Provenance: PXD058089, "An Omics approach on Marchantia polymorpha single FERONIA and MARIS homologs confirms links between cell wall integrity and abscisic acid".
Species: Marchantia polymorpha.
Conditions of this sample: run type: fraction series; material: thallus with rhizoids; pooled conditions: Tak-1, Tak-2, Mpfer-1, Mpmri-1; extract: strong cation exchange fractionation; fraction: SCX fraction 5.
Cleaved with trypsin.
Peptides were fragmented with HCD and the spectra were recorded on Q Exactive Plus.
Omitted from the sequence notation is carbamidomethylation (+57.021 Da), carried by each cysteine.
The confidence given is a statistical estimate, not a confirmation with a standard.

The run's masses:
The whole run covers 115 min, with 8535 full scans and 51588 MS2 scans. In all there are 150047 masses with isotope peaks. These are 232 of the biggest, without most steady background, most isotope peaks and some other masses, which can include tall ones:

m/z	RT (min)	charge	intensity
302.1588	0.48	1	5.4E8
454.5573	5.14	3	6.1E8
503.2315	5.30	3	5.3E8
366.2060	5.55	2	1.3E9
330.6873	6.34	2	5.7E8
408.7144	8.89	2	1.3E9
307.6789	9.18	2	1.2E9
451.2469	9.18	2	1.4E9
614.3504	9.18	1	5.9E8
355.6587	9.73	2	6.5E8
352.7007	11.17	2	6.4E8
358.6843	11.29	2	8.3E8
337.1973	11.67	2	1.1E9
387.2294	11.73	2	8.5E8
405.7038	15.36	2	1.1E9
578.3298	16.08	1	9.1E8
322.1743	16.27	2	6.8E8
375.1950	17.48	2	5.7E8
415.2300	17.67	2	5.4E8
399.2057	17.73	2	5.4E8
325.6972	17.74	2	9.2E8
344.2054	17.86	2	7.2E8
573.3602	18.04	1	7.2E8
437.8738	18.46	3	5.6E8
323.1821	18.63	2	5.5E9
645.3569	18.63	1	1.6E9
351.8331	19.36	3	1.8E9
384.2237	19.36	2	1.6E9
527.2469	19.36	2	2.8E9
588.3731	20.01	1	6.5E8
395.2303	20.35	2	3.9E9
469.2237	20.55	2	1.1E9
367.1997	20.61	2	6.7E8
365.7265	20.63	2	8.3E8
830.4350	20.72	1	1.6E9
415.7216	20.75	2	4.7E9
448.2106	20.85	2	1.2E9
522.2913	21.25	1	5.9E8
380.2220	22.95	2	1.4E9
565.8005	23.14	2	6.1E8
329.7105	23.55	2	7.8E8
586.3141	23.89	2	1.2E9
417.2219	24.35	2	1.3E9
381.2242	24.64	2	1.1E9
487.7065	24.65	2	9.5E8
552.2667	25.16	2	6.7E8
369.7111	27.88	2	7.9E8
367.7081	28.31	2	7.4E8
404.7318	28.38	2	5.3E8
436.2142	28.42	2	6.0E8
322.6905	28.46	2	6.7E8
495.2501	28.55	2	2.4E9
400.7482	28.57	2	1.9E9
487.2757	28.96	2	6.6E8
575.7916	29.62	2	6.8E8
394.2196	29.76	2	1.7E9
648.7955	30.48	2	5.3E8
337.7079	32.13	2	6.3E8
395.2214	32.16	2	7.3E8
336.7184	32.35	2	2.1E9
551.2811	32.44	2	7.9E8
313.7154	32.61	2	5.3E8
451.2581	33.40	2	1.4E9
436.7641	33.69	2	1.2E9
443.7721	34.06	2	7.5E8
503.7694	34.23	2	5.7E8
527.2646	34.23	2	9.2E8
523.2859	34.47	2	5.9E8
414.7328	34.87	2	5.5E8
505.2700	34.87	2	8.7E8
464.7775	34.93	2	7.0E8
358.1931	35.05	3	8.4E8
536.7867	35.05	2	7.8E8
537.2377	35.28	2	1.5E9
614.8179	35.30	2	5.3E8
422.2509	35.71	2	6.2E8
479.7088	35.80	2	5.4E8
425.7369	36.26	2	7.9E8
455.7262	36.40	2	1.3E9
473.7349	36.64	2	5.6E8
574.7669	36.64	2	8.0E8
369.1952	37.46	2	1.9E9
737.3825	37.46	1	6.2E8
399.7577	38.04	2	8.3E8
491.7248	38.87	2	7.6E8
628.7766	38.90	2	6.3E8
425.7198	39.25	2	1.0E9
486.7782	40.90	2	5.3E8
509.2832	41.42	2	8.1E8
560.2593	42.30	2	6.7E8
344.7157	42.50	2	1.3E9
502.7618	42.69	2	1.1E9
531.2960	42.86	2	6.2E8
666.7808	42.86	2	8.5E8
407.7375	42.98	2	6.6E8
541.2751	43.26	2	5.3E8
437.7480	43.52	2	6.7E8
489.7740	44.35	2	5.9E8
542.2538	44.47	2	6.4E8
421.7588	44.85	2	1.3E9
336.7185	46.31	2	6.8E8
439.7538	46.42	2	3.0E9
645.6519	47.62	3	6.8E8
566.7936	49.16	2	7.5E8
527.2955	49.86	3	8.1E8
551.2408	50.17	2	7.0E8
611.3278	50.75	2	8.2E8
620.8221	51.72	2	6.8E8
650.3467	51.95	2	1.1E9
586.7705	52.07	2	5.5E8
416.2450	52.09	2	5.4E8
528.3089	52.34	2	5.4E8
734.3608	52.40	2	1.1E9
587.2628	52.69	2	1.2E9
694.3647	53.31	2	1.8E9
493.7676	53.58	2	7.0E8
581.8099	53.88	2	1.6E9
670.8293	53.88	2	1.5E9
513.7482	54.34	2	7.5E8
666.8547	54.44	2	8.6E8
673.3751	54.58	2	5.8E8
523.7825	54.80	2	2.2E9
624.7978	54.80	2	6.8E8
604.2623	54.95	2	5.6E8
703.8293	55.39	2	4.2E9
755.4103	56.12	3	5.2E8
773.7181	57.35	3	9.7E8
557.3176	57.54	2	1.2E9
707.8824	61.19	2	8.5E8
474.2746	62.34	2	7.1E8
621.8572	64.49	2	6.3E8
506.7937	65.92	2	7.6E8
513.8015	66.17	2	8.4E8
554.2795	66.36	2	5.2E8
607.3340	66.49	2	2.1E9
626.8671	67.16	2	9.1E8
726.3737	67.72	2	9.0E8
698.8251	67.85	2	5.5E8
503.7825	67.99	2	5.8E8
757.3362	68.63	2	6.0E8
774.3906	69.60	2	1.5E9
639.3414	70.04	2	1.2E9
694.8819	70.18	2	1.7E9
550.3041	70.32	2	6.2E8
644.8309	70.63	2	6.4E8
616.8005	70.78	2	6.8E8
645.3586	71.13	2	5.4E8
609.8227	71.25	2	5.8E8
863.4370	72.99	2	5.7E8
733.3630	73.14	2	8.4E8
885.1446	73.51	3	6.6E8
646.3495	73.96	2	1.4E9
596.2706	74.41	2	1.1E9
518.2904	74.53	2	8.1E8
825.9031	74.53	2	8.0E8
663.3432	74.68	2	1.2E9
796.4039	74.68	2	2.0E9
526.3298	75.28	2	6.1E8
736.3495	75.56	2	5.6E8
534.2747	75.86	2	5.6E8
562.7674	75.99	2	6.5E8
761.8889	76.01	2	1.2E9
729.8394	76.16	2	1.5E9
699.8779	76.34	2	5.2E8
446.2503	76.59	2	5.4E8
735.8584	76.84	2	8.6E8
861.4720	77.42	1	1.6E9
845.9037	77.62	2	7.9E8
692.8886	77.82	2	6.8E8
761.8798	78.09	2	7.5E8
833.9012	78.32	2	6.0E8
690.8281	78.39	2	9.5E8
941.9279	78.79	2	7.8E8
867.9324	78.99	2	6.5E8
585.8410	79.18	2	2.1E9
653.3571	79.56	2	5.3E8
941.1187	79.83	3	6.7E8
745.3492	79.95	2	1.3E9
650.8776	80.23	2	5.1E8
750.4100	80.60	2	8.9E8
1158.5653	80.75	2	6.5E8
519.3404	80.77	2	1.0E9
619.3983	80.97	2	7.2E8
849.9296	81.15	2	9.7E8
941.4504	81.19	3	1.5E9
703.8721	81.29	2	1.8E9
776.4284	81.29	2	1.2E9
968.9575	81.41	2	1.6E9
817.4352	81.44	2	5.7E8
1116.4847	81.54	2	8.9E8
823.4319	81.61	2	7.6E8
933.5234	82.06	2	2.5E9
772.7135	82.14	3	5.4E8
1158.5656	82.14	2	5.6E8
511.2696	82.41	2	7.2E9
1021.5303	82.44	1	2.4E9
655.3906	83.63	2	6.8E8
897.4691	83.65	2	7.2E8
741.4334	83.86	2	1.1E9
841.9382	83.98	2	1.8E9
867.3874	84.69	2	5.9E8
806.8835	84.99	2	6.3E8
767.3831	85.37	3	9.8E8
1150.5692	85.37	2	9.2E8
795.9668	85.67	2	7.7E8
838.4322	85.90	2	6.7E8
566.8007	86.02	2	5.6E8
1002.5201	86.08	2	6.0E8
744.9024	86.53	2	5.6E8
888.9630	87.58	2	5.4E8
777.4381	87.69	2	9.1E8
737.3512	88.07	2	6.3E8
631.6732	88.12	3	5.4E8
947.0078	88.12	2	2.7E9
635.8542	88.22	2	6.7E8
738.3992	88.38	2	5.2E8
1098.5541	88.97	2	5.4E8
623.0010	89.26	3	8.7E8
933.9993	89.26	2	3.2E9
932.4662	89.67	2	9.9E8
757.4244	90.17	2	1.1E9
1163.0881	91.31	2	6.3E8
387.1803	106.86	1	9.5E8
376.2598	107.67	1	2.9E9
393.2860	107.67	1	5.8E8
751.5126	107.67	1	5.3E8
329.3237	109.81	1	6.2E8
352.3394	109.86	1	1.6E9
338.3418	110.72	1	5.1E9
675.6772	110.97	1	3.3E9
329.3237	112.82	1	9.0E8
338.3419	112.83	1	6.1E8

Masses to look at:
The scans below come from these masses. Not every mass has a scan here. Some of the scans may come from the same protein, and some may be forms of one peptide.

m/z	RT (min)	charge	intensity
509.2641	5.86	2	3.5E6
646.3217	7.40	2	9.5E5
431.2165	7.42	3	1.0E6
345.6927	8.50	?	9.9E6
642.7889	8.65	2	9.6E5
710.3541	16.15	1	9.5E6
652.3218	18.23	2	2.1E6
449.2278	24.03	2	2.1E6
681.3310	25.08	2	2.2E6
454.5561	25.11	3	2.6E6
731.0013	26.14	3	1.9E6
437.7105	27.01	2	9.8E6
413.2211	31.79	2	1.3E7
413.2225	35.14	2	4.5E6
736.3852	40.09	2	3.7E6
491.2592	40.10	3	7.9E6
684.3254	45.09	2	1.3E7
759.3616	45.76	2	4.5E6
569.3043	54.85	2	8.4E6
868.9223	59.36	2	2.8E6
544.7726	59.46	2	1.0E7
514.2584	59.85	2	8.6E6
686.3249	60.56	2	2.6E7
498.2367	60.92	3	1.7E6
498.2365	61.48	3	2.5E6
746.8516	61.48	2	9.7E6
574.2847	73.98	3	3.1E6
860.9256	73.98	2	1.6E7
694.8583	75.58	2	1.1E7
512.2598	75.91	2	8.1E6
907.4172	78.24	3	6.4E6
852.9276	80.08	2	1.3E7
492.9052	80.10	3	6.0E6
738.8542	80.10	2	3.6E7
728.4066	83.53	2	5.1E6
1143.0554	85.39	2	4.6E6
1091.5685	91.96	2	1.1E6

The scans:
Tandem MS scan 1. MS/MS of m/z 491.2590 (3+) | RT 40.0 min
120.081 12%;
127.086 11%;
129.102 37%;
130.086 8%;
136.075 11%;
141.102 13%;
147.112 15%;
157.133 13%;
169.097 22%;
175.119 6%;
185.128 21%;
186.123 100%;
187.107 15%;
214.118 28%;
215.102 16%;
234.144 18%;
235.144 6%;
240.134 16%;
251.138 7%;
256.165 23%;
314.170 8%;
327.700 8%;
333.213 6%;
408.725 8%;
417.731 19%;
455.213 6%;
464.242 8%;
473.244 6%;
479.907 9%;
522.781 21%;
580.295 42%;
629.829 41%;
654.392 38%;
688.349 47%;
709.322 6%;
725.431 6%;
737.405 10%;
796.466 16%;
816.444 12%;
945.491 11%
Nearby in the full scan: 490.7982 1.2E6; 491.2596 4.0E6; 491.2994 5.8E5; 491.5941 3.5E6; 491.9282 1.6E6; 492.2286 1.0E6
Peak assignments: 129.10: y1-H2O | 130.09: y1-NH3 | 147.11: y1 | 169.10: int(VS-H2O) | 186.12: a2 | 187.11: int(VS) | 214.12: b2 | 215.10: int(VD) | 234.14: y2 | 314.17: int(VVD) | 333.21: y3 | 408.73: y7^2 | 455.21: int(PEEV) | 464.24: y8-H2O^2 | 473.24: y8^2 | 522.78: y9^2 | 580.30: y10^2 | 629.83: y11^2 | 688.35: y6 | 816.44: y7 | 945.49: y8
Peptide call: NVVDVEKPEEVSK
How sure: very strong, 99%
Source protein: Uncharacterized protein (AXG93_2899s1100, A0A176VCQ9)

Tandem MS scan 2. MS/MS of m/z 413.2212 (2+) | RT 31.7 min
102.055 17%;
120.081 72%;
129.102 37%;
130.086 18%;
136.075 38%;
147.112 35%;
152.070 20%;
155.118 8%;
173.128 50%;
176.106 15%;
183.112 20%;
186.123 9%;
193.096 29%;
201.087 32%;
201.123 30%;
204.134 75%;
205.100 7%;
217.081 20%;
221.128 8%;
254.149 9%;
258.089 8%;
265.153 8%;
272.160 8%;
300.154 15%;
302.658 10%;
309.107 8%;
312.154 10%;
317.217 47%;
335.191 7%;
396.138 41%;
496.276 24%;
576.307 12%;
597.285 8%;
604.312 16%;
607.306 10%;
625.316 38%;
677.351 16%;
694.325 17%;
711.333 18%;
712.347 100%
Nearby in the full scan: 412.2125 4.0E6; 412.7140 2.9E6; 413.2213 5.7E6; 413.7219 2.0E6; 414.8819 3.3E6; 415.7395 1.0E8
Peak assignments: 129.10: y1-H2O | 130.09: y1-NH3 | 136.08: immonium Y | 147.11: y1 | 173.13: a2 | 183.11: b2-H2O | 201.12: b2 | 607.31: y5-H2O | 625.32: y5 | 712.35: y6
Peptide call: LSDYLSK
How sure: moderate, 75%
Source protein: DNA mismatch repair protein (AXG93_903s1140, A0A176W0L2), if the peptide is right

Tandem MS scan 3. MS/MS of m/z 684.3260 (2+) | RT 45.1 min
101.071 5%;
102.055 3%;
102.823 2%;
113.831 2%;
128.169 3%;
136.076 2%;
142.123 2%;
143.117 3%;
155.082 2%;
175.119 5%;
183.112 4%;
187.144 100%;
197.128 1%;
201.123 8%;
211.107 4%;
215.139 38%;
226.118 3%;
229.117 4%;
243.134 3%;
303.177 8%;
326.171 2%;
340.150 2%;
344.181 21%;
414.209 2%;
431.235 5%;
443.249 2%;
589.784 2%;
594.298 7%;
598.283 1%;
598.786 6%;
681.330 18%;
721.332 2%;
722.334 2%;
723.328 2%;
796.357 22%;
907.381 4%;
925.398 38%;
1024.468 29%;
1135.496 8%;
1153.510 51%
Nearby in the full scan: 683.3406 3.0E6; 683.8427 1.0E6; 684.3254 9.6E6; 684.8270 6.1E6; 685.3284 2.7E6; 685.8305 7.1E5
Peak assignments: 101.07: immonium Q | 102.06: immonium E | 136.08: immonium Y | 175.12: y1 | 187.14: a2 | 197.13: b2-H2O | 201.12: int(EV-CO) | 211.11: int(EV-H2O) | 215.14: b2 | 229.12: int(EV) | 243.13: int(IE) | 303.18: y3 | 326.17: b3-H2O | 344.18: b3 | 414.21: y4-NH3 | 431.24: y4 | 443.25: b4 | 594.30: y5 | 681.33: y6 | 796.36: y7 | 907.38: y8-H2O | 925.40: y8 | 1024.47: y9 | 1135.50: y10-H2O | 1153.51: y10
Peptide call: TIEVEDSYQGAR
How sure: very strong, 99%
Source protein: Serine/threonine-protein phosphatase 5 (AXG93_1040s1220, A0A176VES9)

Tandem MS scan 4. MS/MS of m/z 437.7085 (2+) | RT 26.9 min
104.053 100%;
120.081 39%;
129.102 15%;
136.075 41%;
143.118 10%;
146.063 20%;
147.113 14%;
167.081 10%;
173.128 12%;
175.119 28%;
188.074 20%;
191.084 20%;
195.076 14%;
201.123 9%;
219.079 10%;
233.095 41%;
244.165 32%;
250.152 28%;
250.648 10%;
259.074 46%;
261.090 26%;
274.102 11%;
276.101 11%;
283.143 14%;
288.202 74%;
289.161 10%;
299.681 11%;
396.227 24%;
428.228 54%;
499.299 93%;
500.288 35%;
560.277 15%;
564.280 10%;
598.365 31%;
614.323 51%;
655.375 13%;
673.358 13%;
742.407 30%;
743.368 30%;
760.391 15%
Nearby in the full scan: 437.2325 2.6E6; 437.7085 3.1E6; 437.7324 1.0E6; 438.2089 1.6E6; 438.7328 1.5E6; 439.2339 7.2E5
Peak assignments: 104.05: immonium M | 175.12: y1 | 233.10: a2 | 250.65: y4^2 | 261.09: b2 | 288.20: y2 | 500.29: y4 | 614.32: y5 | 743.37: y6
Peptide call: MENPDLR
How sure: very strong, 99%
Source protein: Protease Do-like PDZ domain-containing protein (AXG93_2839s1370, A0A176VFF4)

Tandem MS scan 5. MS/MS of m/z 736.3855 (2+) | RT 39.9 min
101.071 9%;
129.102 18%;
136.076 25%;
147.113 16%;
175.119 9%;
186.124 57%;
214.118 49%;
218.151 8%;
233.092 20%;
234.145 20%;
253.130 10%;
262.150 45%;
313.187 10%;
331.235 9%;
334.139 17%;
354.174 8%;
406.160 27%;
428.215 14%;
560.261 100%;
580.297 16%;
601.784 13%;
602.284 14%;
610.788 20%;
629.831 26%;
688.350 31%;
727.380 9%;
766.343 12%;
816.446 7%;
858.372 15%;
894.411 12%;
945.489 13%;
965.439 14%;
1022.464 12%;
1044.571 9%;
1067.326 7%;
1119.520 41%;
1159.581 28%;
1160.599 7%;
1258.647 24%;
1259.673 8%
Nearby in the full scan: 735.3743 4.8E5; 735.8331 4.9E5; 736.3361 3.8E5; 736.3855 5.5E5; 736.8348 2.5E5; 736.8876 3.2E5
Same neutral mass as scan 1, in a different charge state and at about the same time. Shared peaks include scan 1's b2, y1, y2, y6, y7, y8, y10^2 and y11^2.
Peak assignments: 129.10: y1-H2O | 147.11: y1 | 186.12: a2 | 214.12: b2 | 234.15: y2 | 313.19: b3 | 428.22: b4 | 580.30: y10^2 | 629.83: y11^2 | 688.35: y6 | 727.38: precursor-H2O^2 | 816.45: y7 | 945.49: y8 | 1159.58: y10 | 1258.65: y11
Peptide call: NVVDVEKPEEVSK
How sure: very strong, 99%
Source protein: Uncharacterized protein (AXG93_2899s1100, A0A176VCQ9)
Another precursor seems to contribute: YSTPGAQQNFDSR, charge 2, m/z 735.84; its peaks: 175.12: y1 | 262.15: y2 | 766.34: y6 | 894.41: y7 | 965.44: y8 | 1022.46: y9 | 1119.52: y10

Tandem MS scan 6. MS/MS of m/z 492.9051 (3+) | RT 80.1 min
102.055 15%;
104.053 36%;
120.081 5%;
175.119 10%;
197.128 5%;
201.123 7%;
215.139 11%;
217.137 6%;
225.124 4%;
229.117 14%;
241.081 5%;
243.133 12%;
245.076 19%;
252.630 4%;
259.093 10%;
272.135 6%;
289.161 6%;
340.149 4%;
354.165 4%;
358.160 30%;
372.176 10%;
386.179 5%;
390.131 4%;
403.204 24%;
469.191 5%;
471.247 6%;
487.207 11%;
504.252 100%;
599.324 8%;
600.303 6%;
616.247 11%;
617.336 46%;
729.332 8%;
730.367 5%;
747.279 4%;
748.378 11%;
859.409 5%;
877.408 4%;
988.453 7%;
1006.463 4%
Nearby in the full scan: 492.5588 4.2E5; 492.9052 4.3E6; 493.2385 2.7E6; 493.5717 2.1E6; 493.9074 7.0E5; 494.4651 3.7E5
Peak assignments: 102.06: immonium E | 104.05: immonium M | 175.12: y1 | 197.13: int(LT-H2O) | 201.12: a2 | 215.14: int(LT) | 225.12: int(EI-H2O) | 229.12: b2 | 241.08: int(EE-H2O) | 243.13: int(EI) | 245.08: int(DE) | 252.63: y4^2 | 259.09: int(EE) | 272.14: y2-NH3 | 289.16: y2 | 340.15: b3-H2O | 354.17: int(EIE-H2O) | 358.16: b3 | 372.18: int(EIE) | 386.18: y3-NH3 | 390.13: int(EEM) | 403.20: y3 | 471.25: b4 | 487.21: int(DEIE) | 504.25: y4 | 599.32: y5-H2O | 600.30: y5-NH3 | 617.34: y5 | 729.33: b6 | 730.37: y6-H2O | 748.38: y6 | 859.41: y7-H2O | 988.45: y8-H2O | 1006.46: y8
Peptide call: IDEIEEMLTNNR
How sure: very strong, 99%
Source protein: NADH dehydrogenase [ubiquinone] iron-sulfur protein 2 (AXG93_3036s1170, A0A176W783)

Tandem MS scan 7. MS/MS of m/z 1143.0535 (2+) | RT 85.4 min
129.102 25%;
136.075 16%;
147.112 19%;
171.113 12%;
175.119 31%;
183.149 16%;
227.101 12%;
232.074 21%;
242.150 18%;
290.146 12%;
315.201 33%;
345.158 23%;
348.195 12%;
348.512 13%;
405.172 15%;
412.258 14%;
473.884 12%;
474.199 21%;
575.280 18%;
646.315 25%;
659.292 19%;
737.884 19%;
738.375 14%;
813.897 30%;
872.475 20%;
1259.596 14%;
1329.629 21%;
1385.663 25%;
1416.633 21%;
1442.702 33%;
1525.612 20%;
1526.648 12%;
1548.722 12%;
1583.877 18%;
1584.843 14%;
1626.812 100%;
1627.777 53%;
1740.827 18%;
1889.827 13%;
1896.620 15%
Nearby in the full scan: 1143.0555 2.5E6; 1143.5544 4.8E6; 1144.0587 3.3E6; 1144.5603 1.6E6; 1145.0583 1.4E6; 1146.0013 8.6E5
Peak assignments: 171.11: int(GL) | 175.12: y1 | 227.10: int(PE) | 232.07: b2 | 242.15: int(LAG) | 290.15: y2 | 345.16: b3 | 405.17: y3 | 474.20: b4 | 575.28: y5 | 646.32: y6 | 659.29: b6 | 813.90: y16^2 | 872.48: y8 | 1385.66: y13 | 1442.70: y14 | 1626.81: y16 | 1740.83: y17
Peptide call: ACLEANPSGPEATDILAGLDDR
How sure: strong, 90%
Source protein: Tudor domain-containing protein (Mp_3g13850, A0AAF6B0I8)

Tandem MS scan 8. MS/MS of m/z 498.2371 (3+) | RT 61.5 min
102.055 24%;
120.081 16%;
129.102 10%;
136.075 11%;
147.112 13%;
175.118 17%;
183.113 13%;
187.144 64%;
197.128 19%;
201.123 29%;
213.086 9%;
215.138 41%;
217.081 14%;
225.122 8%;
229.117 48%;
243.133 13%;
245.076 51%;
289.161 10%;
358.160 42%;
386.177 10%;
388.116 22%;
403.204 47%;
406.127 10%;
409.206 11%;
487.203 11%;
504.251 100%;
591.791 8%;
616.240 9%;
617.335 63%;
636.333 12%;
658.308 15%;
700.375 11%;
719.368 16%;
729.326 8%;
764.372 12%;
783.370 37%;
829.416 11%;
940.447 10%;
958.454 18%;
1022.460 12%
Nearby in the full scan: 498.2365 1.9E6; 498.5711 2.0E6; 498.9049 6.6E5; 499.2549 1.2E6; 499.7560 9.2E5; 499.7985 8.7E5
Against scan 6, this peptide measures about 16.00 Da heavier. Recurring here: scan 6's b2, b3, b6, y1, y2, y3, y4 and y5. Moved by the same mass: that scan's y6 to 764.37, y8 to 1022.46.
Peak assignments: 102.06: immonium E | 175.12: y1 | 187.14: int(LT-CO) | 197.13: int(LT-H2O) | 201.12: a2 | 215.14: int(LT) | 217.08: int(DE-CO) | 225.12: int(EI-H2O) | 229.12: b2 | 243.13: int(EI) | 245.08: int(DE) | 289.16: y2 | 358.16: b3 | 386.18: y3-NH3 | 388.12: int(EEM(ox)-H2O) | 403.20: y3 | 406.13: int(EEM(ox)) | 487.20: int(DEIE) | 504.25: y4 | 617.34: y5 | 700.38: y6-CH4SO | 729.33: b6 | 764.37: y6 | 829.42: y7-CH4SO | 958.45: y8-CH4SO | 1022.46: y8
Peptide call: IDEIEEM(ox)LTNNR
How sure: very strong, 99%
Source protein: NADH dehydrogenase [ubiquinone] iron-sulfur protein 2 (AXG93_3036s1170, A0A176W783)

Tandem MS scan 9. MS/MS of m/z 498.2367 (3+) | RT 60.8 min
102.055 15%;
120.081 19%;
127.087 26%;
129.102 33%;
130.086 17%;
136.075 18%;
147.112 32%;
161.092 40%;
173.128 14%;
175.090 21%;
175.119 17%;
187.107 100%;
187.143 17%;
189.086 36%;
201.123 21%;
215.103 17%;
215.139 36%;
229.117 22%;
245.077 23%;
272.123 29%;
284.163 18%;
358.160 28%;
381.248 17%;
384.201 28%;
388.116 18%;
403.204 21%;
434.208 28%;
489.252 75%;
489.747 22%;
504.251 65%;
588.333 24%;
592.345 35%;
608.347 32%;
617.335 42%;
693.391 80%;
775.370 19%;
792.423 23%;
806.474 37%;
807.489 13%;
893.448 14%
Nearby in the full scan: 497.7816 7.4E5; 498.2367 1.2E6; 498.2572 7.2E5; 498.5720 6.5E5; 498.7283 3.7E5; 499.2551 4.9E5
Same precursor as scan 8. Recurring here: that scan's b2, b3, y1, y3, y4 and y5.
Peak assignments: 102.06: immonium E | 175.12: y1 | 201.12: a2 | 229.12: b2 | 358.16: b3 | 403.20: y3 | 504.25: y4 | 617.34: y5
Peptide call: IDEIEEM(ox)LTNNR
How sure: very strong, 99%
Source protein: NADH dehydrogenase [ubiquinone] iron-sulfur protein 2 (AXG93_3036s1170, A0A176W783)

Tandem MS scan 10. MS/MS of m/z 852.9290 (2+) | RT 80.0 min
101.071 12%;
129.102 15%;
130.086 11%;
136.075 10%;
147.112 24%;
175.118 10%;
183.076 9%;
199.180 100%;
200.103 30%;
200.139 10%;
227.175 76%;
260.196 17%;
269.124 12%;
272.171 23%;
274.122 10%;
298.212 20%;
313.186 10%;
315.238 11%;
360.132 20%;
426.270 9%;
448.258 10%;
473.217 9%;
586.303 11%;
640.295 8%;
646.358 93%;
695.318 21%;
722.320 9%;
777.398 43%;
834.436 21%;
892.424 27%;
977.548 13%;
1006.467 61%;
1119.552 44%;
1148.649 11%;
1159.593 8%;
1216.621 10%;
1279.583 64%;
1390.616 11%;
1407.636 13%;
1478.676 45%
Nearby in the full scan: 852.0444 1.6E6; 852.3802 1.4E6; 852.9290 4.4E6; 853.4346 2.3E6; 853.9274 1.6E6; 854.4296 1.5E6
Peak assignments: 101.07: immonium Q | 129.10: y1-H2O | 130.09: y1-NH3 | 147.11: y1 | 199.18: a2 | 200.10: int(AQ) | 227.18: b2 | 260.20: y2 | 274.12: int(CL) | 298.21: b3 | 313.19: int(IAQ) | 360.13: int(AQC) | 426.27: b4 | 448.26: y4 | 473.22: int(IAQC) | 586.30: b5 | 640.30: y11^2 | 646.36: y6 | 695.32: y12-H2O^2 | 777.40: y7 | 892.42: y8 | 1006.47: y9 | 1119.55: y10 | 1279.58: y11 | 1390.62: y12-NH3 | 1407.64: y12 | 1478.68: y13
Peptide call: IIAQCLNDMPTGMIK
How sure: very strong, 99%
Source protein: NADH dehydrogenase [ubiquinone] iron-sulfur protein 2 (AXG93_3036s1170, A0A176W783)

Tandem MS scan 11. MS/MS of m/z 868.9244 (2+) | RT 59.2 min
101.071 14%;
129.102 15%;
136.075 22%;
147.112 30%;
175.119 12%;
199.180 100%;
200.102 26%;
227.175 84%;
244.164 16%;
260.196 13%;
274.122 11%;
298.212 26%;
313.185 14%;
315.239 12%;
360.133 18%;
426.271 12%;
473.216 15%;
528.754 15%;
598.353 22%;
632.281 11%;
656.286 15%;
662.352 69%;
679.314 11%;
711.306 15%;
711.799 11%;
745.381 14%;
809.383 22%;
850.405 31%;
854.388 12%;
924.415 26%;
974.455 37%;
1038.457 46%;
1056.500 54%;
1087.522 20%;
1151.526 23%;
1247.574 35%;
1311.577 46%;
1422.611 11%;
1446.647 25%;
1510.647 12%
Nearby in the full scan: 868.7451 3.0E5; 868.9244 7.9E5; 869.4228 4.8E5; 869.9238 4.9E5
Relative to scan 10, this peptide measures about 31.99 Da heavier. The peaks in common include scan 10's b2, b3, b4, y1 and y2. Moved by the same mass: that scan's y7 to 809.38, y8 to 924.42, y9 to 1038.46, y10 to 1151.53, y11 to 1311.58.
Peak assignments: 101.07: immonium Q | 129.10: y1-H2O | 147.11: y1 | 199.18: a2 | 200.10: int(AQ) | 227.18: b2 | 260.20: y2 | 274.12: int(CL) | 298.21: b3 | 313.19: int(IAQ) | 360.13: int(AQC) | 426.27: b4 | 473.22: int(IAQC) | 598.35: y6-CH4SO | 656.29: y11^2 | 662.35: y6 | 711.31: y12-H2O^2 | 711.80: y12-NH3^2 | 809.38: y7 | 924.42: y8 | 974.46: y9-CH4SO | 1038.46: y9 | 1151.53: y10 | 1247.57: y11-CH4SO | 1311.58: y11 | 1422.61: y12-NH3
Peptide call: IIAQCLNDM(ox)PTGM(ox)IK
How sure: very strong, 99%
Source protein: NADH dehydrogenase [ubiquinone] iron-sulfur protein 2 (AXG93_3036s1170, A0A176W783)

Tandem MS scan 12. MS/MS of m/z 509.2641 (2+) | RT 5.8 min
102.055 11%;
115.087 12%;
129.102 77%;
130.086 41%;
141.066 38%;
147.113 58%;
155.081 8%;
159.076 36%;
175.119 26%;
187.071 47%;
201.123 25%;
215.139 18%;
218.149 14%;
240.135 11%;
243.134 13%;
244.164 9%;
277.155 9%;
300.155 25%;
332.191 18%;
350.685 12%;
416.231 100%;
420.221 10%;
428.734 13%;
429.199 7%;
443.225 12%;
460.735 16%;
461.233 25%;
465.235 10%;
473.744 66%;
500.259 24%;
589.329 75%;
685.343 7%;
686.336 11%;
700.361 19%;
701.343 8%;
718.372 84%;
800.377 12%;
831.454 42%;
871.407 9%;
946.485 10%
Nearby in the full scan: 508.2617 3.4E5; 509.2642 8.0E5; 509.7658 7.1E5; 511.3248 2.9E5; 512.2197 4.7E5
Peak assignments: 102.06: immonium E | 129.10: y1-H2O | 130.09: y1-NH3 | 147.11: y1 | 159.08: a2 | 187.07: b2 | 201.12: y2-NH3 | 215.14: int(LE-CO) | 218.15: y2 | 243.13: int(LE) | 300.16: b3 | 332.19: y3 | 350.69: y6-H2O^2 | 416.23: y7^2 | 429.20: b4 | 443.23: y4-H2O | 461.23: y4 | 465.24: y8-NH3^2 | 473.74: y8^2 | 500.26: precursor-H2O^2 | 589.33: y5 | 686.34: b6 | 700.36: y6-H2O | 701.34: y6-NH3 | 718.37: y6 | 800.38: b7 | 831.45: y7 | 871.41: b8 | 946.49: y8
Peptide call: ADLEKENAK
How sure: very strong, 99%
Source protein: Tudor domain-containing protein (Mp_3g13850, A0AAF6B0I8)

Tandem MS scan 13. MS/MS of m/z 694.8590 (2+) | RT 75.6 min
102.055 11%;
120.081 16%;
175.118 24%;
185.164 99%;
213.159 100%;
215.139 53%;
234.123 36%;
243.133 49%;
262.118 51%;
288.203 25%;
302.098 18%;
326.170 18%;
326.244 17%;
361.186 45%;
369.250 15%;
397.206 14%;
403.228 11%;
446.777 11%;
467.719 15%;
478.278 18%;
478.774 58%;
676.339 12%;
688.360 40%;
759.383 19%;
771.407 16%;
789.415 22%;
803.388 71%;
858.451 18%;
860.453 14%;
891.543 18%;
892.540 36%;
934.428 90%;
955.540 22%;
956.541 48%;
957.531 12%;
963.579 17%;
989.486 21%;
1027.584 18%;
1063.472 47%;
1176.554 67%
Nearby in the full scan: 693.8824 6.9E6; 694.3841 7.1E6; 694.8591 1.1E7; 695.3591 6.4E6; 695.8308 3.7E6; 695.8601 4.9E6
Peak assignments: 102.06: immonium E | 175.12: y1 | 185.16: a2 | 213.16: b2 | 215.14: int(LE-CO) | 243.13: int(LE) | 302.10: int(N(deam)GE) | 326.24: b3 | 403.23: y3 | 467.72: y8^2 | 688.36: y6 | 803.39: y7 | 934.43: y8 | 1063.47: y9 | 1176.55: y10
Peptide call: LVLEMN(deam)GEVVER
How sure: very strong, 99%
Source protein: NADH dehydrogenase [ubiquinone] iron-sulfur protein 2 (AXG93_3036s1170, A0A176W783)

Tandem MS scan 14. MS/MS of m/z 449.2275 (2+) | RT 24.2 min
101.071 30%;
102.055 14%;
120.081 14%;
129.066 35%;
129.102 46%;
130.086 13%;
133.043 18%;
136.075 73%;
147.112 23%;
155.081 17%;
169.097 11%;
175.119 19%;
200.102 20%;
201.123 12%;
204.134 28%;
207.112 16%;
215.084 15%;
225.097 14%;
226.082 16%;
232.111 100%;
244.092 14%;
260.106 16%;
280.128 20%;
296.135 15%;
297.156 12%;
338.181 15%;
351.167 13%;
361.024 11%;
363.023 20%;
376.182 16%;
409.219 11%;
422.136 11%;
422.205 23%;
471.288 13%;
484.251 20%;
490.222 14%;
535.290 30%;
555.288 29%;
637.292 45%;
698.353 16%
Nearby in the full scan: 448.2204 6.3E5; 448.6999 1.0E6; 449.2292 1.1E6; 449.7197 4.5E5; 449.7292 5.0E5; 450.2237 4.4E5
Peak assignments: 101.07: a2 | 129.07: b2 | 129.10: y1-H2O | 130.09: y1-NH3 | 136.08: immonium Y | 147.11: y1 | 200.10: b3 | 204.13: y2 | 351.17: y3 | 422.21: y4 | 471.29: y5-CH4SO | 535.29: y5 | 698.35: y6
Peptide call: GAAYLAM(ox)GK
How sure: very strong, 99%
Source protein: Serine/threonine-protein phosphatase 5 (AXG93_1040s1220, A0A176VES9)

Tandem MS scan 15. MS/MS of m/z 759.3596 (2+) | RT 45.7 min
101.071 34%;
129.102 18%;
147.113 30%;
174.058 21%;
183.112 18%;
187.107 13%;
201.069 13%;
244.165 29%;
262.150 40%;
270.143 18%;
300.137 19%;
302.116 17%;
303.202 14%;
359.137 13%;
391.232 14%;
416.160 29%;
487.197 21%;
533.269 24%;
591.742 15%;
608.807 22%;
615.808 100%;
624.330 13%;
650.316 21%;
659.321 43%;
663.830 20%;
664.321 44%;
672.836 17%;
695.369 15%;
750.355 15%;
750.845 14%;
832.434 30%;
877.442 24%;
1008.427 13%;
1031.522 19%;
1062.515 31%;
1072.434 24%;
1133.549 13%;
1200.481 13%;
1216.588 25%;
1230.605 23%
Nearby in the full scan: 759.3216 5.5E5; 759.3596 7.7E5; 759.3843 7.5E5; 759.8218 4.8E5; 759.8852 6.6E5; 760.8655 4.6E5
Peak assignments: 101.07: immonium Q | 129.10: y1-H2O | 147.11: y1 | 174.06: b1 | 302.12: b2 | 303.20: y3 | 359.14: b3 | 416.16: b4 | 487.20: b5 | 608.81: y13^2 | 624.33: y6 | 663.83: y14-H2O^2 | 664.32: y14-NH3^2 | 672.84: y14^2 | 695.37: y7 | 750.36: precursor-H2O^2 | 750.85: precursor-NH3^2 | 832.43: y8 | 1031.52: y10 | 1216.59: y13
Peptide call: (ac)-MQGGAAQHASAYGVK
How sure: very strong, 99%
Source protein: EIPR1-like beta-propeller domain-containing protein (AXG93_406s1680, A0A176VBC4)
Another precursor seems to contribute: VTSPAGQSQAAEFPK, charge 2, m/z 759.39; its peaks: 244.17: y2 | 391.23: y3 | 877.44: y8 | 1062.52: y10 | 1133.55: y11 | 1230.61: y12

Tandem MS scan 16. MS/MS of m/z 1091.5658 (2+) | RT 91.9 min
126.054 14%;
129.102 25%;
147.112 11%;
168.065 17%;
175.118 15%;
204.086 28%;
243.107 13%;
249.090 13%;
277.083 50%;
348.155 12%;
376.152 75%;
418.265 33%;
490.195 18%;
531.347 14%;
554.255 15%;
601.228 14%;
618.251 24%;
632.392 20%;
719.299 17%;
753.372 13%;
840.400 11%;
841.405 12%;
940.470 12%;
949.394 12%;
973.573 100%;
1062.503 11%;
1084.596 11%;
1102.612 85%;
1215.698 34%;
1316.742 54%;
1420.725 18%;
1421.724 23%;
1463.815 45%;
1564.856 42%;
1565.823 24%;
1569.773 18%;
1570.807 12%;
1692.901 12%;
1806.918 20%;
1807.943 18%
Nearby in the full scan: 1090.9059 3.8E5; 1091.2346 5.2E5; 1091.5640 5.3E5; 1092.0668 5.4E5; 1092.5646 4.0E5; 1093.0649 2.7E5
Peak assignments: 129.10: y1-H2O | 147.11: y1 | 243.11: int(NQ) | 249.09: a2 | 277.08: b2 | 348.16: a3 | 376.15: b3 | 418.27: y4 | 490.20: b4 | 531.35: y5 | 554.26: b5-CH4SO | 601.23: b5-NH3 | 618.25: b5 | 632.39: y6 | 719.30: b6 | 949.39: b8-H2O | 973.57: y9 | 1084.60: y10-H2O | 1102.61: y10 | 1215.70: y11 | 1316.74: y12 | 1463.82: y13 | 1564.86: y14 | 1692.90: y15
Peptide call: M(ox)EVNQTFTIEPMLTIGTIK
How sure: very strong, 99%
Source protein: Methionine aminopeptidase (Mp_6g15210, A0AAF6BS89)

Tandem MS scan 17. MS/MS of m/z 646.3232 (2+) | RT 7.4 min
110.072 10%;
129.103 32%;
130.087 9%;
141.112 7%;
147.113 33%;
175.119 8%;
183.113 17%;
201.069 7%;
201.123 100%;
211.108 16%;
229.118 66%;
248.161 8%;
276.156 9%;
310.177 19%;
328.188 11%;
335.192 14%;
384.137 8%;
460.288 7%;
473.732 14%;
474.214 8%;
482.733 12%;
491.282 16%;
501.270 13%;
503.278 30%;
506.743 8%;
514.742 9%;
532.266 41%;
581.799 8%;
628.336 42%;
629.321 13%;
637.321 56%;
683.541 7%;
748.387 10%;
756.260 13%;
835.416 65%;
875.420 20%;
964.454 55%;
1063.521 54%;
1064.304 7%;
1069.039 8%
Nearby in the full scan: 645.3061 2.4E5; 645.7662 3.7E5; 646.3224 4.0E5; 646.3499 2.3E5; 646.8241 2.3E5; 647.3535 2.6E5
Peak assignments: 129.10: y1-H2O | 130.09: y1-NH3 | 147.11: y1 | 201.12: a2 | 211.11: b2-H2O | 229.12: b2 | 276.16: y2 | 310.18: y5^2 | 328.19: b3 | 473.73: y8-H2O^2 | 474.21: y8-NH3^2 | 482.73: y8^2 | 491.28: y4 | 532.27: y9^2 | 581.80: y10^2 | 637.32: precursor-H2O^2 | 748.39: y6 | 835.42: y7 | 964.45: y8 | 1063.52: y9
Peptide call: EVVESEQSKEK
How sure: very strong, 99%
Source protein: Tudor domain-containing protein (Mp_3g13850, A0AAF6B0I8)

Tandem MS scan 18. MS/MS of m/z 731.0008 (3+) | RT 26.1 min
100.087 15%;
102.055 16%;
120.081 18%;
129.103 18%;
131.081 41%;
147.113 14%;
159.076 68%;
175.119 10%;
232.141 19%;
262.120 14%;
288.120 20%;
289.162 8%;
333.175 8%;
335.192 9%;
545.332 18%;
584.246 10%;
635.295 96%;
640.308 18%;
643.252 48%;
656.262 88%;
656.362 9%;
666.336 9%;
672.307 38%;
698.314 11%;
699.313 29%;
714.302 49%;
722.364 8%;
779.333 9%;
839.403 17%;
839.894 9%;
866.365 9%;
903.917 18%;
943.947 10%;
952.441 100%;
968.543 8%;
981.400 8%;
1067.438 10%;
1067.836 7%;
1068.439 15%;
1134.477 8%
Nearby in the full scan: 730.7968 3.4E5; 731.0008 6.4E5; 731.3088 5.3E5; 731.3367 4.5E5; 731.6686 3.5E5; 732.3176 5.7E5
Peak assignments: 102.06: immonium E | 129.10: y1-H2O | 131.08: a2 | 147.11: y1 | 159.08: b2 | 288.12: b3 | 335.19: y3 | 545.33: y5 | 635.30: y17^3 | 656.36: y6-H2O | 714.30: b7 | 839.40: y15^2 | 903.92: y16^2 | 952.44: y17^2 | 1134.48: y10
Peptide call: SAEPEAESKKDDDDEPLSTK
How sure: strong, 90%
Source protein: Tudor domain-containing protein (Mp_3g13850, A0AAF6B0I8)

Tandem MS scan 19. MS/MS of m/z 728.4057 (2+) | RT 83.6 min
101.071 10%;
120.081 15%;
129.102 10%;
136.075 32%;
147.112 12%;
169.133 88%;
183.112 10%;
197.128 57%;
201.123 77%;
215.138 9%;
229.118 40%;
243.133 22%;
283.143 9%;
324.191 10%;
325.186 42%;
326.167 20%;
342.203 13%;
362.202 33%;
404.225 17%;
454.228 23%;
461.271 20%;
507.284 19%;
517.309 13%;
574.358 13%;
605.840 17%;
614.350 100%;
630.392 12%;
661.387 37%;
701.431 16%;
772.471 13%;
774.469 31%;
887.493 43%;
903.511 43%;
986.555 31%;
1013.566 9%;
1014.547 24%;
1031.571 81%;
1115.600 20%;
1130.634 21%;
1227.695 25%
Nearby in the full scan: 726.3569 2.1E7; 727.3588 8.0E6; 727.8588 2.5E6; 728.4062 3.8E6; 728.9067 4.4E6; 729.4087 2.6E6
Peak assignments: 101.07: immonium Q | 129.10: y1-H2O | 147.11: y1 | 169.13: int(PV-CO) | 197.13: int(PV) | 201.12: a2 | 215.14: int(EL-CO) | 229.12: b2 | 243.13: int(EL) | 325.19: int(PVQ) | 326.17: b3 | 362.20: y4 | 454.23: int(PVQE) | 461.27: y5 | 507.28: y10-H2O^2 | 574.36: y6 | 605.84: y12-NH3^2 | 614.35: y12^2 | 661.39: y7 | 774.47: y8 | 903.51: y9 | 1013.57: y10-H2O | 1014.55: y10-NH3 | 1031.57: y10 | 1130.63: y11 | 1227.70: y12
Peptide call: DLPVQELSIVGGTK
How sure: very strong, 99%
Source protein: Dirigent protein (AXG93_4831s1480, A0A176WBA8)

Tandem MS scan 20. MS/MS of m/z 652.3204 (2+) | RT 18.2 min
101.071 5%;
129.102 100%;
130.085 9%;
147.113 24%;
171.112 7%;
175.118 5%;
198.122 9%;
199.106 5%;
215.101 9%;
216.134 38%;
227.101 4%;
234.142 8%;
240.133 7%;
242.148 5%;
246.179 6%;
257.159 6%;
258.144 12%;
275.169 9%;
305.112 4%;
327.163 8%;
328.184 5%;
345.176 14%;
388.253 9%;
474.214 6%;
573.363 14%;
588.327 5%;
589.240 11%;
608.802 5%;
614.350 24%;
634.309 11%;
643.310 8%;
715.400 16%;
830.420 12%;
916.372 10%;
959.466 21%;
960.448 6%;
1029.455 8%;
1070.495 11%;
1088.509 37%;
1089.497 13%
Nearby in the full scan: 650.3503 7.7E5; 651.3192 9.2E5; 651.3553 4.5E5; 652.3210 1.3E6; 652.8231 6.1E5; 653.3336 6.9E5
Peak assignments: 101.07: immonium Q | 129.10: y1-H2O | 130.09: y1-NH3 | 147.11: y1 | 198.12: b2-H2O | 199.11: b2-NH3 | 216.13: b2 | 227.10: int(PE) | 242.15: int(LQ) | 257.16: y2-H2O | 258.14: y2-NH3 | 275.17: y2 | 327.16: b3-H2O | 345.18: b3 | 388.25: y3 | 474.21: b4 | 589.24: b5 | 608.80: y10^2 | 614.35: y5 | 643.31: precursor-H2O^2 | 715.40: y6 | 830.42: y7 | 916.37: b8 | 959.47: y8 | 1029.46: b9 | 1070.50: y9-H2O | 1088.51: y9
Peptide call: SKEEDTPELQK
How sure: very strong, 99%
Source protein: Tudor domain-containing protein (Mp_3g13850, A0AAF6B0I8)

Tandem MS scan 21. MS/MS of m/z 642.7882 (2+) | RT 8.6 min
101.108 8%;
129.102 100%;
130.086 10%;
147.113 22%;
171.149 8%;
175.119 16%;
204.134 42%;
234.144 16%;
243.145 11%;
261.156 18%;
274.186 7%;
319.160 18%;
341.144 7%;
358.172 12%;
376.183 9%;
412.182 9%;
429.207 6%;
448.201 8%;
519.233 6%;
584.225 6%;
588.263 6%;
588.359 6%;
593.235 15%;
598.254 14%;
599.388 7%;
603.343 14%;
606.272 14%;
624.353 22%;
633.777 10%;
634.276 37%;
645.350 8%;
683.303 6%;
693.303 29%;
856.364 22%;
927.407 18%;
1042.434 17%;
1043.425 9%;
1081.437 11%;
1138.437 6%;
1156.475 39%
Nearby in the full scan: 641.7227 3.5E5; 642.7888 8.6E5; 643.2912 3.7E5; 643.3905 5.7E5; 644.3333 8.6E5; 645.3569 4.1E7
Peak assignments: 101.11: a1 | 129.10: y1-H2O | 130.09: y1-NH3 | 147.11: y1 | 204.13: y2 | 243.15: b2 | 319.16: y3 | 341.14: b3-NH3 | 358.17: b3 | 412.18: b4-NH3 | 429.21: b4 | 448.20: y4 | 519.23: y5 | 588.26: y6-H2O | 606.27: y6 | 633.78: precursor-H2O^2 | 634.28: precursor-NH3^2 | 693.30: y7 | 856.36: y8 | 927.41: y9 | 1042.43: y10 | 1081.44: b10 | 1156.48: y11
Peptide call: KNDAYSSAEDGK
How sure: very strong, 99%
Source protein: Uncharacterized protein (AXG93_4625s1090, A0A176VU92)

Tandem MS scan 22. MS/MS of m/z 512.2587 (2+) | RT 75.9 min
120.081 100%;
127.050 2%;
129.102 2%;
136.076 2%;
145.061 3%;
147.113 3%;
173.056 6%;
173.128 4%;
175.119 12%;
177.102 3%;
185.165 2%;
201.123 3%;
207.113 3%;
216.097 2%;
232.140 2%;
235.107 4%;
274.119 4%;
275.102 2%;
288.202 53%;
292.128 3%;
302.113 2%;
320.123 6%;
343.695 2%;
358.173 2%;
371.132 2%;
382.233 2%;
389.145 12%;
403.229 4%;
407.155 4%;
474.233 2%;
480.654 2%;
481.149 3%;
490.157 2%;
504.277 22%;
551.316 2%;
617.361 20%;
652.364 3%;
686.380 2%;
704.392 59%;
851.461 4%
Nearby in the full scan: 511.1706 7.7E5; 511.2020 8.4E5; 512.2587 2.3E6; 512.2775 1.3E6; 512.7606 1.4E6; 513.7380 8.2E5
Peak assignments: 120.08: immonium F | 145.06: a2 | 173.06: b2 | 173.13: int(SI-CO) | 175.12: y1 | 201.12: int(SI) | 207.11: int(FS-CO) | 235.11: int(FS) | 288.20: y2 | 292.13: a3 | 302.11: b3-H2O | 320.12: b3 | 343.70: y6-H2O^2 | 389.15: b4-H2O | 403.23: y3 | 407.16: b4 | 504.28: y4 | 617.36: y5 | 686.38: y6-H2O | 704.39: y6 | 851.46: y7
Peptide call: DGFSITDIR
How sure: very strong, 99%
Source protein: Uncharacterized protein (AXG93_2899s1100, A0A176VCQ9)

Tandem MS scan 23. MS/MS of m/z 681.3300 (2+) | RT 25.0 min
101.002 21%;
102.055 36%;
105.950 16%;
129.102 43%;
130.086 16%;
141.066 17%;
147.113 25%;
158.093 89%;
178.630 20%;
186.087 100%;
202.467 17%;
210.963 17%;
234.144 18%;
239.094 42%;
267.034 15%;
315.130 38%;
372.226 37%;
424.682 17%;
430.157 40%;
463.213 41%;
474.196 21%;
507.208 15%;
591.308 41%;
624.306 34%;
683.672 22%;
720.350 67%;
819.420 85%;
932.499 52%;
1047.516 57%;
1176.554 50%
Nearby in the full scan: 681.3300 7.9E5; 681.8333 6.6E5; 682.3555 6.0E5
Peak assignments: 102.06: immonium E | 129.10: y1-H2O | 130.09: y1-NH3 | 147.11: y1 | 158.09: a2 | 186.09: b2 | 234.14: y2 | 315.13: b3 | 430.16: b4 | 463.21: y4 | 591.31: y5 | 624.31: y11^2 | 720.35: y6 | 819.42: y7 | 932.50: y8 | 1047.52: y9 | 1176.55: y10
Peptide call: NAEDLVEKDNSK
How sure: very strong, 99%
Source protein: Tudor domain-containing protein (Mp_3g13850, A0AAF6B0I8)

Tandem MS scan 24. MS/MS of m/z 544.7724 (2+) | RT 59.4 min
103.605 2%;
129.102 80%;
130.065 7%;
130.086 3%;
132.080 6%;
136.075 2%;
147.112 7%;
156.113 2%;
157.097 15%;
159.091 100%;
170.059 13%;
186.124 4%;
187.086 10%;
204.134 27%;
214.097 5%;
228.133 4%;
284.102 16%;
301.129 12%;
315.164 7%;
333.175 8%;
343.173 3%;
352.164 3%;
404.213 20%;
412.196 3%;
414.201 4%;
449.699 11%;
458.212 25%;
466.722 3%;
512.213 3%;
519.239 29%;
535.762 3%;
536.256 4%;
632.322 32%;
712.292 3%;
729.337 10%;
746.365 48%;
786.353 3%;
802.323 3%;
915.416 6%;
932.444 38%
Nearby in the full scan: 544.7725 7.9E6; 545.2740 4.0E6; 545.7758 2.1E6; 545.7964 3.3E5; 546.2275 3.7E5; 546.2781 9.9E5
Peak assignments: 129.10: a2 | 130.09: y1-NH3 | 147.11: y1 | 157.10: b2 | 159.09: immonium W | 186.12: y2-H2O | 204.13: y2 | 228.13: int(NL) | 301.13: int(WN) | 315.16: y3-H2O | 333.18: y3 | 343.17: b3 | 404.21: y4 | 458.21: y8-NH3^2 | 466.72: y8^2 | 519.24: y5 | 535.76: precursor-H2O^2 | 536.26: precursor-NH3^2 | 632.32: y6 | 729.34: y7-NH3 | 746.37: y7 | 915.42: y8-NH3 | 932.44: y8
Peptide call: GVWNLDAEGK
How sure: very strong, 99%
Source protein: Dirigent protein (AXG93_4831s1480, A0A176WBA8)

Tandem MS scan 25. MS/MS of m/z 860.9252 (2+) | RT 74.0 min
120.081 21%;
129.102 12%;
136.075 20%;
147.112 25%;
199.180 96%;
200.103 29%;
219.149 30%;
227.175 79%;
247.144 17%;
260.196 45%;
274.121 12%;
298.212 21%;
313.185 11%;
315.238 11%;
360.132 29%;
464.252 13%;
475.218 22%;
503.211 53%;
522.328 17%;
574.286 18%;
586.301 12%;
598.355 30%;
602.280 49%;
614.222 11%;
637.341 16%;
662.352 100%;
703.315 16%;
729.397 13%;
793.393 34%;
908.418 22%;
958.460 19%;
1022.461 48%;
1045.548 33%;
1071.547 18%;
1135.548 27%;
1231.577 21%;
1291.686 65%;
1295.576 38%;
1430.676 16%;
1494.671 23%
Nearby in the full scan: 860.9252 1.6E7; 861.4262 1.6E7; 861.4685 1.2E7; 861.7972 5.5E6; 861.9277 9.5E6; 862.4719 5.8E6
Compared with scan 11, the neutral mass is about 16.00 Da lighter. The peaks in common include scan 11's b2, b3, y1, y2 and y6. Moved by the same mass: that scan's y7 to 793.39, y8 to 908.42, y9 to 1022.46, y10 to 1135.55, y11 to 1295.58.
Peak assignments: 129.10: y1-H2O | 147.11: y1 | 199.18: a2 | 200.10: int(AQ) | 227.18: b2 | 260.20: y2 | 274.12: int(CL) | 298.21: b3 | 313.19: int(IAQ) | 360.13: int(AQC) | 464.25: y4 | 586.30: b5 | 598.36: y6-CH4SO | 662.35: y6 | 703.32: y12-H2O^2 | 729.40: y7-CH4SO | 793.39: y7 | 908.42: y8 | 958.46: y9-CH4SO | 1022.46: y9 | 1071.55: y10-CH4SO | 1135.55: y10 | 1231.58: y11-CH4SO | 1295.58: y11 | 1430.68: y13-CH4SO | 1494.67: y13
Peptide call: IIAQCLNDMPTGM(ox)IK
How sure: very strong, 99%
Source protein: NADH dehydrogenase [ubiquinone] iron-sulfur protein 2 (AXG93_3036s1170, A0A176W783)

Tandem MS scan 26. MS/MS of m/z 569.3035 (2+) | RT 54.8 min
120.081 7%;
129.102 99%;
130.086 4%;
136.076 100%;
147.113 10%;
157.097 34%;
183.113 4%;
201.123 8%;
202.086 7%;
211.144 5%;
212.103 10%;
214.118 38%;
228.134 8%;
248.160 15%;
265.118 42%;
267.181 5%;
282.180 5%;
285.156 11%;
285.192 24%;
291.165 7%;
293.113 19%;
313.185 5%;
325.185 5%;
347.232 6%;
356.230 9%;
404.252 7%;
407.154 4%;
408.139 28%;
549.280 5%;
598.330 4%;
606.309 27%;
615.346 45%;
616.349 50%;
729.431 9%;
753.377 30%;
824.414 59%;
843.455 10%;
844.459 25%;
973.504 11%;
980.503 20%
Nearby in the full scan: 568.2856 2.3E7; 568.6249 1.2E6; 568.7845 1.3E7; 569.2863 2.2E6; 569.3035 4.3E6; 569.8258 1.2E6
Peak assignments: 120.08: immonium F | 129.10: a2 | 130.09: y1-NH3 | 147.11: y1 | 157.10: b2 | 183.11: int(VT-H2O) | 201.12: int(VT) | 214.12: b3 | 228.13: int(GVA) | 248.16: y2 | 285.19: a4 | 313.19: b4 | 347.23: y3 | 407.15: int(FGSD) | 606.31: y6 | 753.38: y7 | 824.41: y8 | 980.50: y10
Peptide call: GVGVAFGSDVTK selected as M+1
How sure: very strong, 99%
Source protein: Serine/threonine-protein phosphatase 5 (AXG93_1040s1220, A0A176VES9)

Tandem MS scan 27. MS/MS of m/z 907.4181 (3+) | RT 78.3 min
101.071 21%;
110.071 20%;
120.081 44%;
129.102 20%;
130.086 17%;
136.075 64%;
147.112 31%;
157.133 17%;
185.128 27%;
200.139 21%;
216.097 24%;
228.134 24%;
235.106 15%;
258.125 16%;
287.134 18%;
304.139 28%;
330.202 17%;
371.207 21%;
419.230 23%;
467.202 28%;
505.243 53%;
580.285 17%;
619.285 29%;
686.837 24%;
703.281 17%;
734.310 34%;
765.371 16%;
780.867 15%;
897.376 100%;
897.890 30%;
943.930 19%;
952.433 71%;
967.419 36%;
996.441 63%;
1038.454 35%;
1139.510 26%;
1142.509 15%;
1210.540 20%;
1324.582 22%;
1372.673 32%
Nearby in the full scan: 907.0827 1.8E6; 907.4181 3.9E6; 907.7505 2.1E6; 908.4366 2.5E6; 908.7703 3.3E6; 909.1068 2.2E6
Peak assignments: 101.07: immonium Q | 120.08: immonium F | 129.10: y1-H2O | 130.09: y1-NH3 | 136.08: immonium Y | 147.11: y1 | 157.13: a2 | 185.13: b2 | 216.10: int(SQ) | 235.11: int(FS) | 419.23: b4 | 505.24: y4 | 619.29: y5 | 734.31: y6 | 897.38: y7 | 996.44: y8
Peptide call: LAFSPSSQQN(deam)GLTGNGYVYDNPCTK selected as M+1
How sure: weak, 55%
Other possibilities: LAFSPSSQQNGLTGN(deam)GYVYDNPCTK selected as M+1 (very weak, 30%)
Source protein: Dirigent protein (AXG93_4831s1480, A0A176WBA8)

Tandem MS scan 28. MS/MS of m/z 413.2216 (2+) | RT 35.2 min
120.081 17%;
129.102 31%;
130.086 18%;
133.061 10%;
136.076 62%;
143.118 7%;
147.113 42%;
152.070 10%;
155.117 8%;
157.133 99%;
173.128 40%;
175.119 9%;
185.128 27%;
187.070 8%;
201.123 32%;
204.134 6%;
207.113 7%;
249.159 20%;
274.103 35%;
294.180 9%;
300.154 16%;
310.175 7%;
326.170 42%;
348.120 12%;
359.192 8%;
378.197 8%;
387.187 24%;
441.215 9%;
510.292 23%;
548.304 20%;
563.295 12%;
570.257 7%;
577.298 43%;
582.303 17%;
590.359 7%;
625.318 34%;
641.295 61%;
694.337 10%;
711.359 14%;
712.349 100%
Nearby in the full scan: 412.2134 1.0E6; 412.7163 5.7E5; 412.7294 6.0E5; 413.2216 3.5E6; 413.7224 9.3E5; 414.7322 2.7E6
Peak assignments: 129.10: y1-H2O | 130.09: y1-NH3 | 136.08: immonium Y | 147.11: y1 | 173.13: a2 | 201.12: b2 | 510.29: y4 | 625.32: y5 | 694.34: y6-H2O | 712.35: y6
Peptide call: LSDYLSK
How sure: moderate, 65%
Other possibilities: SLDSLYK (very weak, 30%)
Source protein: DNA mismatch repair protein (AXG93_903s1140, A0A176W0L2), if the peptide is right

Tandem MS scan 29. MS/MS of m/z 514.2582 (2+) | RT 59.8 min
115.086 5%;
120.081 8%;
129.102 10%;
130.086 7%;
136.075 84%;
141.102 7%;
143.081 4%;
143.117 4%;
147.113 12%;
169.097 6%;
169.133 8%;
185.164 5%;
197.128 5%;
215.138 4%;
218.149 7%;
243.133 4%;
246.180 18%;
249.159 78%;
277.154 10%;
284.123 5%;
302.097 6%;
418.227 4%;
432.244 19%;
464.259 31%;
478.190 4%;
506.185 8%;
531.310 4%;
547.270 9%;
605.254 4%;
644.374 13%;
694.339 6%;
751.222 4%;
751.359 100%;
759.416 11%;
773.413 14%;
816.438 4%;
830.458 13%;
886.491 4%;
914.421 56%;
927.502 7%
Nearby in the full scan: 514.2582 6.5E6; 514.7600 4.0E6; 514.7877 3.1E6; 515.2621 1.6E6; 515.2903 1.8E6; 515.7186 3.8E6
Peak assignments: 120.08: immonium F | 129.10: y1-H2O | 130.09: y1-NH3 | 136.08: immonium Y | 147.11: y1 | 246.18: y2 | 249.16: a2 | 277.15: b2 | 302.10: int(DGE) | 432.24: y4 | 547.27: y5 | 694.34: y6 | 751.36: y7 | 914.42: y8
Peptide call: IYGFDGEVK
How sure: very strong, 99%
Source protein: Serine/threonine-protein phosphatase 5 (AXG93_1040s1220, A0A176VES9)

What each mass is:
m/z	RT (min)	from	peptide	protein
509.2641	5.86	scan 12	ADLEKENAK	Tudor domain-containing protein (A0AAF6B0I8)
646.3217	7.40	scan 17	EVVESEQSKEK	Tudor domain-containing protein (A0AAF6B0I8)
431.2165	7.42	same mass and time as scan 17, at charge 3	EVVESEQSKEK	Tudor domain-containing protein (A0AAF6B0I8)
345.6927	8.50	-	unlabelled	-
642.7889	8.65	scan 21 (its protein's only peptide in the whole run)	KNDAYSSAEDGK	Uncharacterized protein (A0A176VU92) (rests on one peptide)
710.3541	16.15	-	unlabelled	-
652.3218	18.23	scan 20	SKEEDTPELQK	Tudor domain-containing protein (A0AAF6B0I8)
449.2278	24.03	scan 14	GAAYLAM(ox)GK	Serine/threonine-protein phosphatase 5 (A0A176VES9)
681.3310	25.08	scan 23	NAEDLVEKDNSK	Tudor domain-containing protein (A0AAF6B0I8)
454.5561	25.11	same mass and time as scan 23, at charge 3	NAEDLVEKDNSK	Tudor domain-containing protein (A0AAF6B0I8)
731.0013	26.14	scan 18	SAEPEAESKKDDDDEPLSTK	Tudor domain-containing protein (A0AAF6B0I8)
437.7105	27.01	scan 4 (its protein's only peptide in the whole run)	MENPDLR	Protease Do-like PDZ domain-containing protein (A0A176VFF4) (rests on one peptide)
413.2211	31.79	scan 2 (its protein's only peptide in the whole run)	LSDYLSK (uncertain)	DNA mismatch repair protein (A0A176W0L2), if the peptide is right (rests on one peptide)
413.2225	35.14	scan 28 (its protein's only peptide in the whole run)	LSDYLSK (uncertain)	DNA mismatch repair protein (A0A176W0L2), if the peptide is right (rests on one peptide)
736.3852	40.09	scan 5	NVVDVEKPEEVSK	Uncharacterized protein (A0A176VCQ9)
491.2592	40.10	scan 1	NVVDVEKPEEVSK	Uncharacterized protein (A0A176VCQ9)
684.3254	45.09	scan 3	TIEVEDSYQGAR	Serine/threonine-protein phosphatase 5 (A0A176VES9)
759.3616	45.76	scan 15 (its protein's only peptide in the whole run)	(ac)-MQGGAAQHASAYGVK	EIPR1-like beta-propeller domain-containing protein (A0A176VBC4) (rests on one peptide)
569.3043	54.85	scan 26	GVGVAFGSDVTK selected as M+1	Serine/threonine-protein phosphatase 5 (A0A176VES9)
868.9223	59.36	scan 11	IIAQCLNDM(ox)PTGM(ox)IK	NADH dehydrogenase [ubiquinone] iron-sulfur protein 2 (A0A176W783)
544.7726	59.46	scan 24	GVWNLDAEGK	Dirigent protein (A0A176WBA8)
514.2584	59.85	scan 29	IYGFDGEVK	Serine/threonine-protein phosphatase 5 (A0A176VES9)
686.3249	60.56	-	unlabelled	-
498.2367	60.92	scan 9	IDEIEEM(ox)LTNNR	NADH dehydrogenase [ubiquinone] iron-sulfur protein 2 (A0A176W783)
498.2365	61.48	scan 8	IDEIEEM(ox)LTNNR	NADH dehydrogenase [ubiquinone] iron-sulfur protein 2 (A0A176W783)
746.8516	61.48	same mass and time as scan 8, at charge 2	IDEIEEM(ox)LTNNR	NADH dehydrogenase [ubiquinone] iron-sulfur protein 2 (A0A176W783)
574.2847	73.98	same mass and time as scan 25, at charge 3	IIAQCLNDMPTGM(ox)IK	NADH dehydrogenase [ubiquinone] iron-sulfur protein 2 (A0A176W783)
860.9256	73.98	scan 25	IIAQCLNDMPTGM(ox)IK	NADH dehydrogenase [ubiquinone] iron-sulfur protein 2 (A0A176W783)
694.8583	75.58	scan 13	LVLEMN(deam)GEVVER	NADH dehydrogenase [ubiquinone] iron-sulfur protein 2 (A0A176W783)
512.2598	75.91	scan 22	DGFSITDIR	Uncharacterized protein (A0A176VCQ9)
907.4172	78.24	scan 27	LAFSPSSQQN(deam)GLTGNGYVYDNPCTK selected as M+1 (uncertain)	Dirigent protein (A0A176WBA8)
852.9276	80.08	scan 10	IIAQCLNDMPTGMIK	NADH dehydrogenase [ubiquinone] iron-sulfur protein 2 (A0A176W783)
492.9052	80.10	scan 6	IDEIEEMLTNNR	NADH dehydrogenase [ubiquinone] iron-sulfur protein 2 (A0A176W783)
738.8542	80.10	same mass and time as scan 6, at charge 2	IDEIEEMLTNNR	NADH dehydrogenase [ubiquinone] iron-sulfur protein 2 (A0A176W783)
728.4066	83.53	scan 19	DLPVQELSIVGGTK	Dirigent protein (A0A176WBA8)
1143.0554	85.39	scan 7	ACLEANPSGPEATDILAGLDDR	Tudor domain-containing protein (A0AAF6B0I8)
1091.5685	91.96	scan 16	M(ox)EVNQTFTIEPMLTIGTIK	Methionine aminopeptidase (A0AAF6BS89)

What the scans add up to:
- Scans 1, 5 and 22: 2 peptides of Uncharacterized protein (AXG93_2899s1100, A0A176VCQ9). These scans cover residues 303-315 and 364-372 of its 557 residues.
- Scans 3, 14, 26 and 29: 4 peptides of Serine/threonine-protein phosphatase 5 (AXG93_1040s1220, A0A176VES9). These scans cover residues 91-99, 155-166, 297-305 and 386-397 of its 483 residues.
- Scans 6, 8, 9, 10, 11, 13 and 25: 3 peptides of NADH dehydrogenase [ubiquinone] iron-sulfur protein 2 (AXG93_3036s1170, A0A176W783). These scans cover residues 102-113, 260-271 and 348-362 of its 468 residues.
- Scans 7, 12, 17, 18, 20 and 23: 6 peptides of Tudor domain-containing protein (Mp_3g13850, A0AAF6B0I8). These scans cover residues 332-353, 511-521, 1044-1055, 1567-1577, 1665-1673 and 1876-1895 of its 1900 residues.
- Scans 19, 24 and 27: 3 peptides of Dirigent protein (AXG93_4831s1480, A0A176WBA8). These scans cover residues 44-68 and 119-142 of its 248 residues.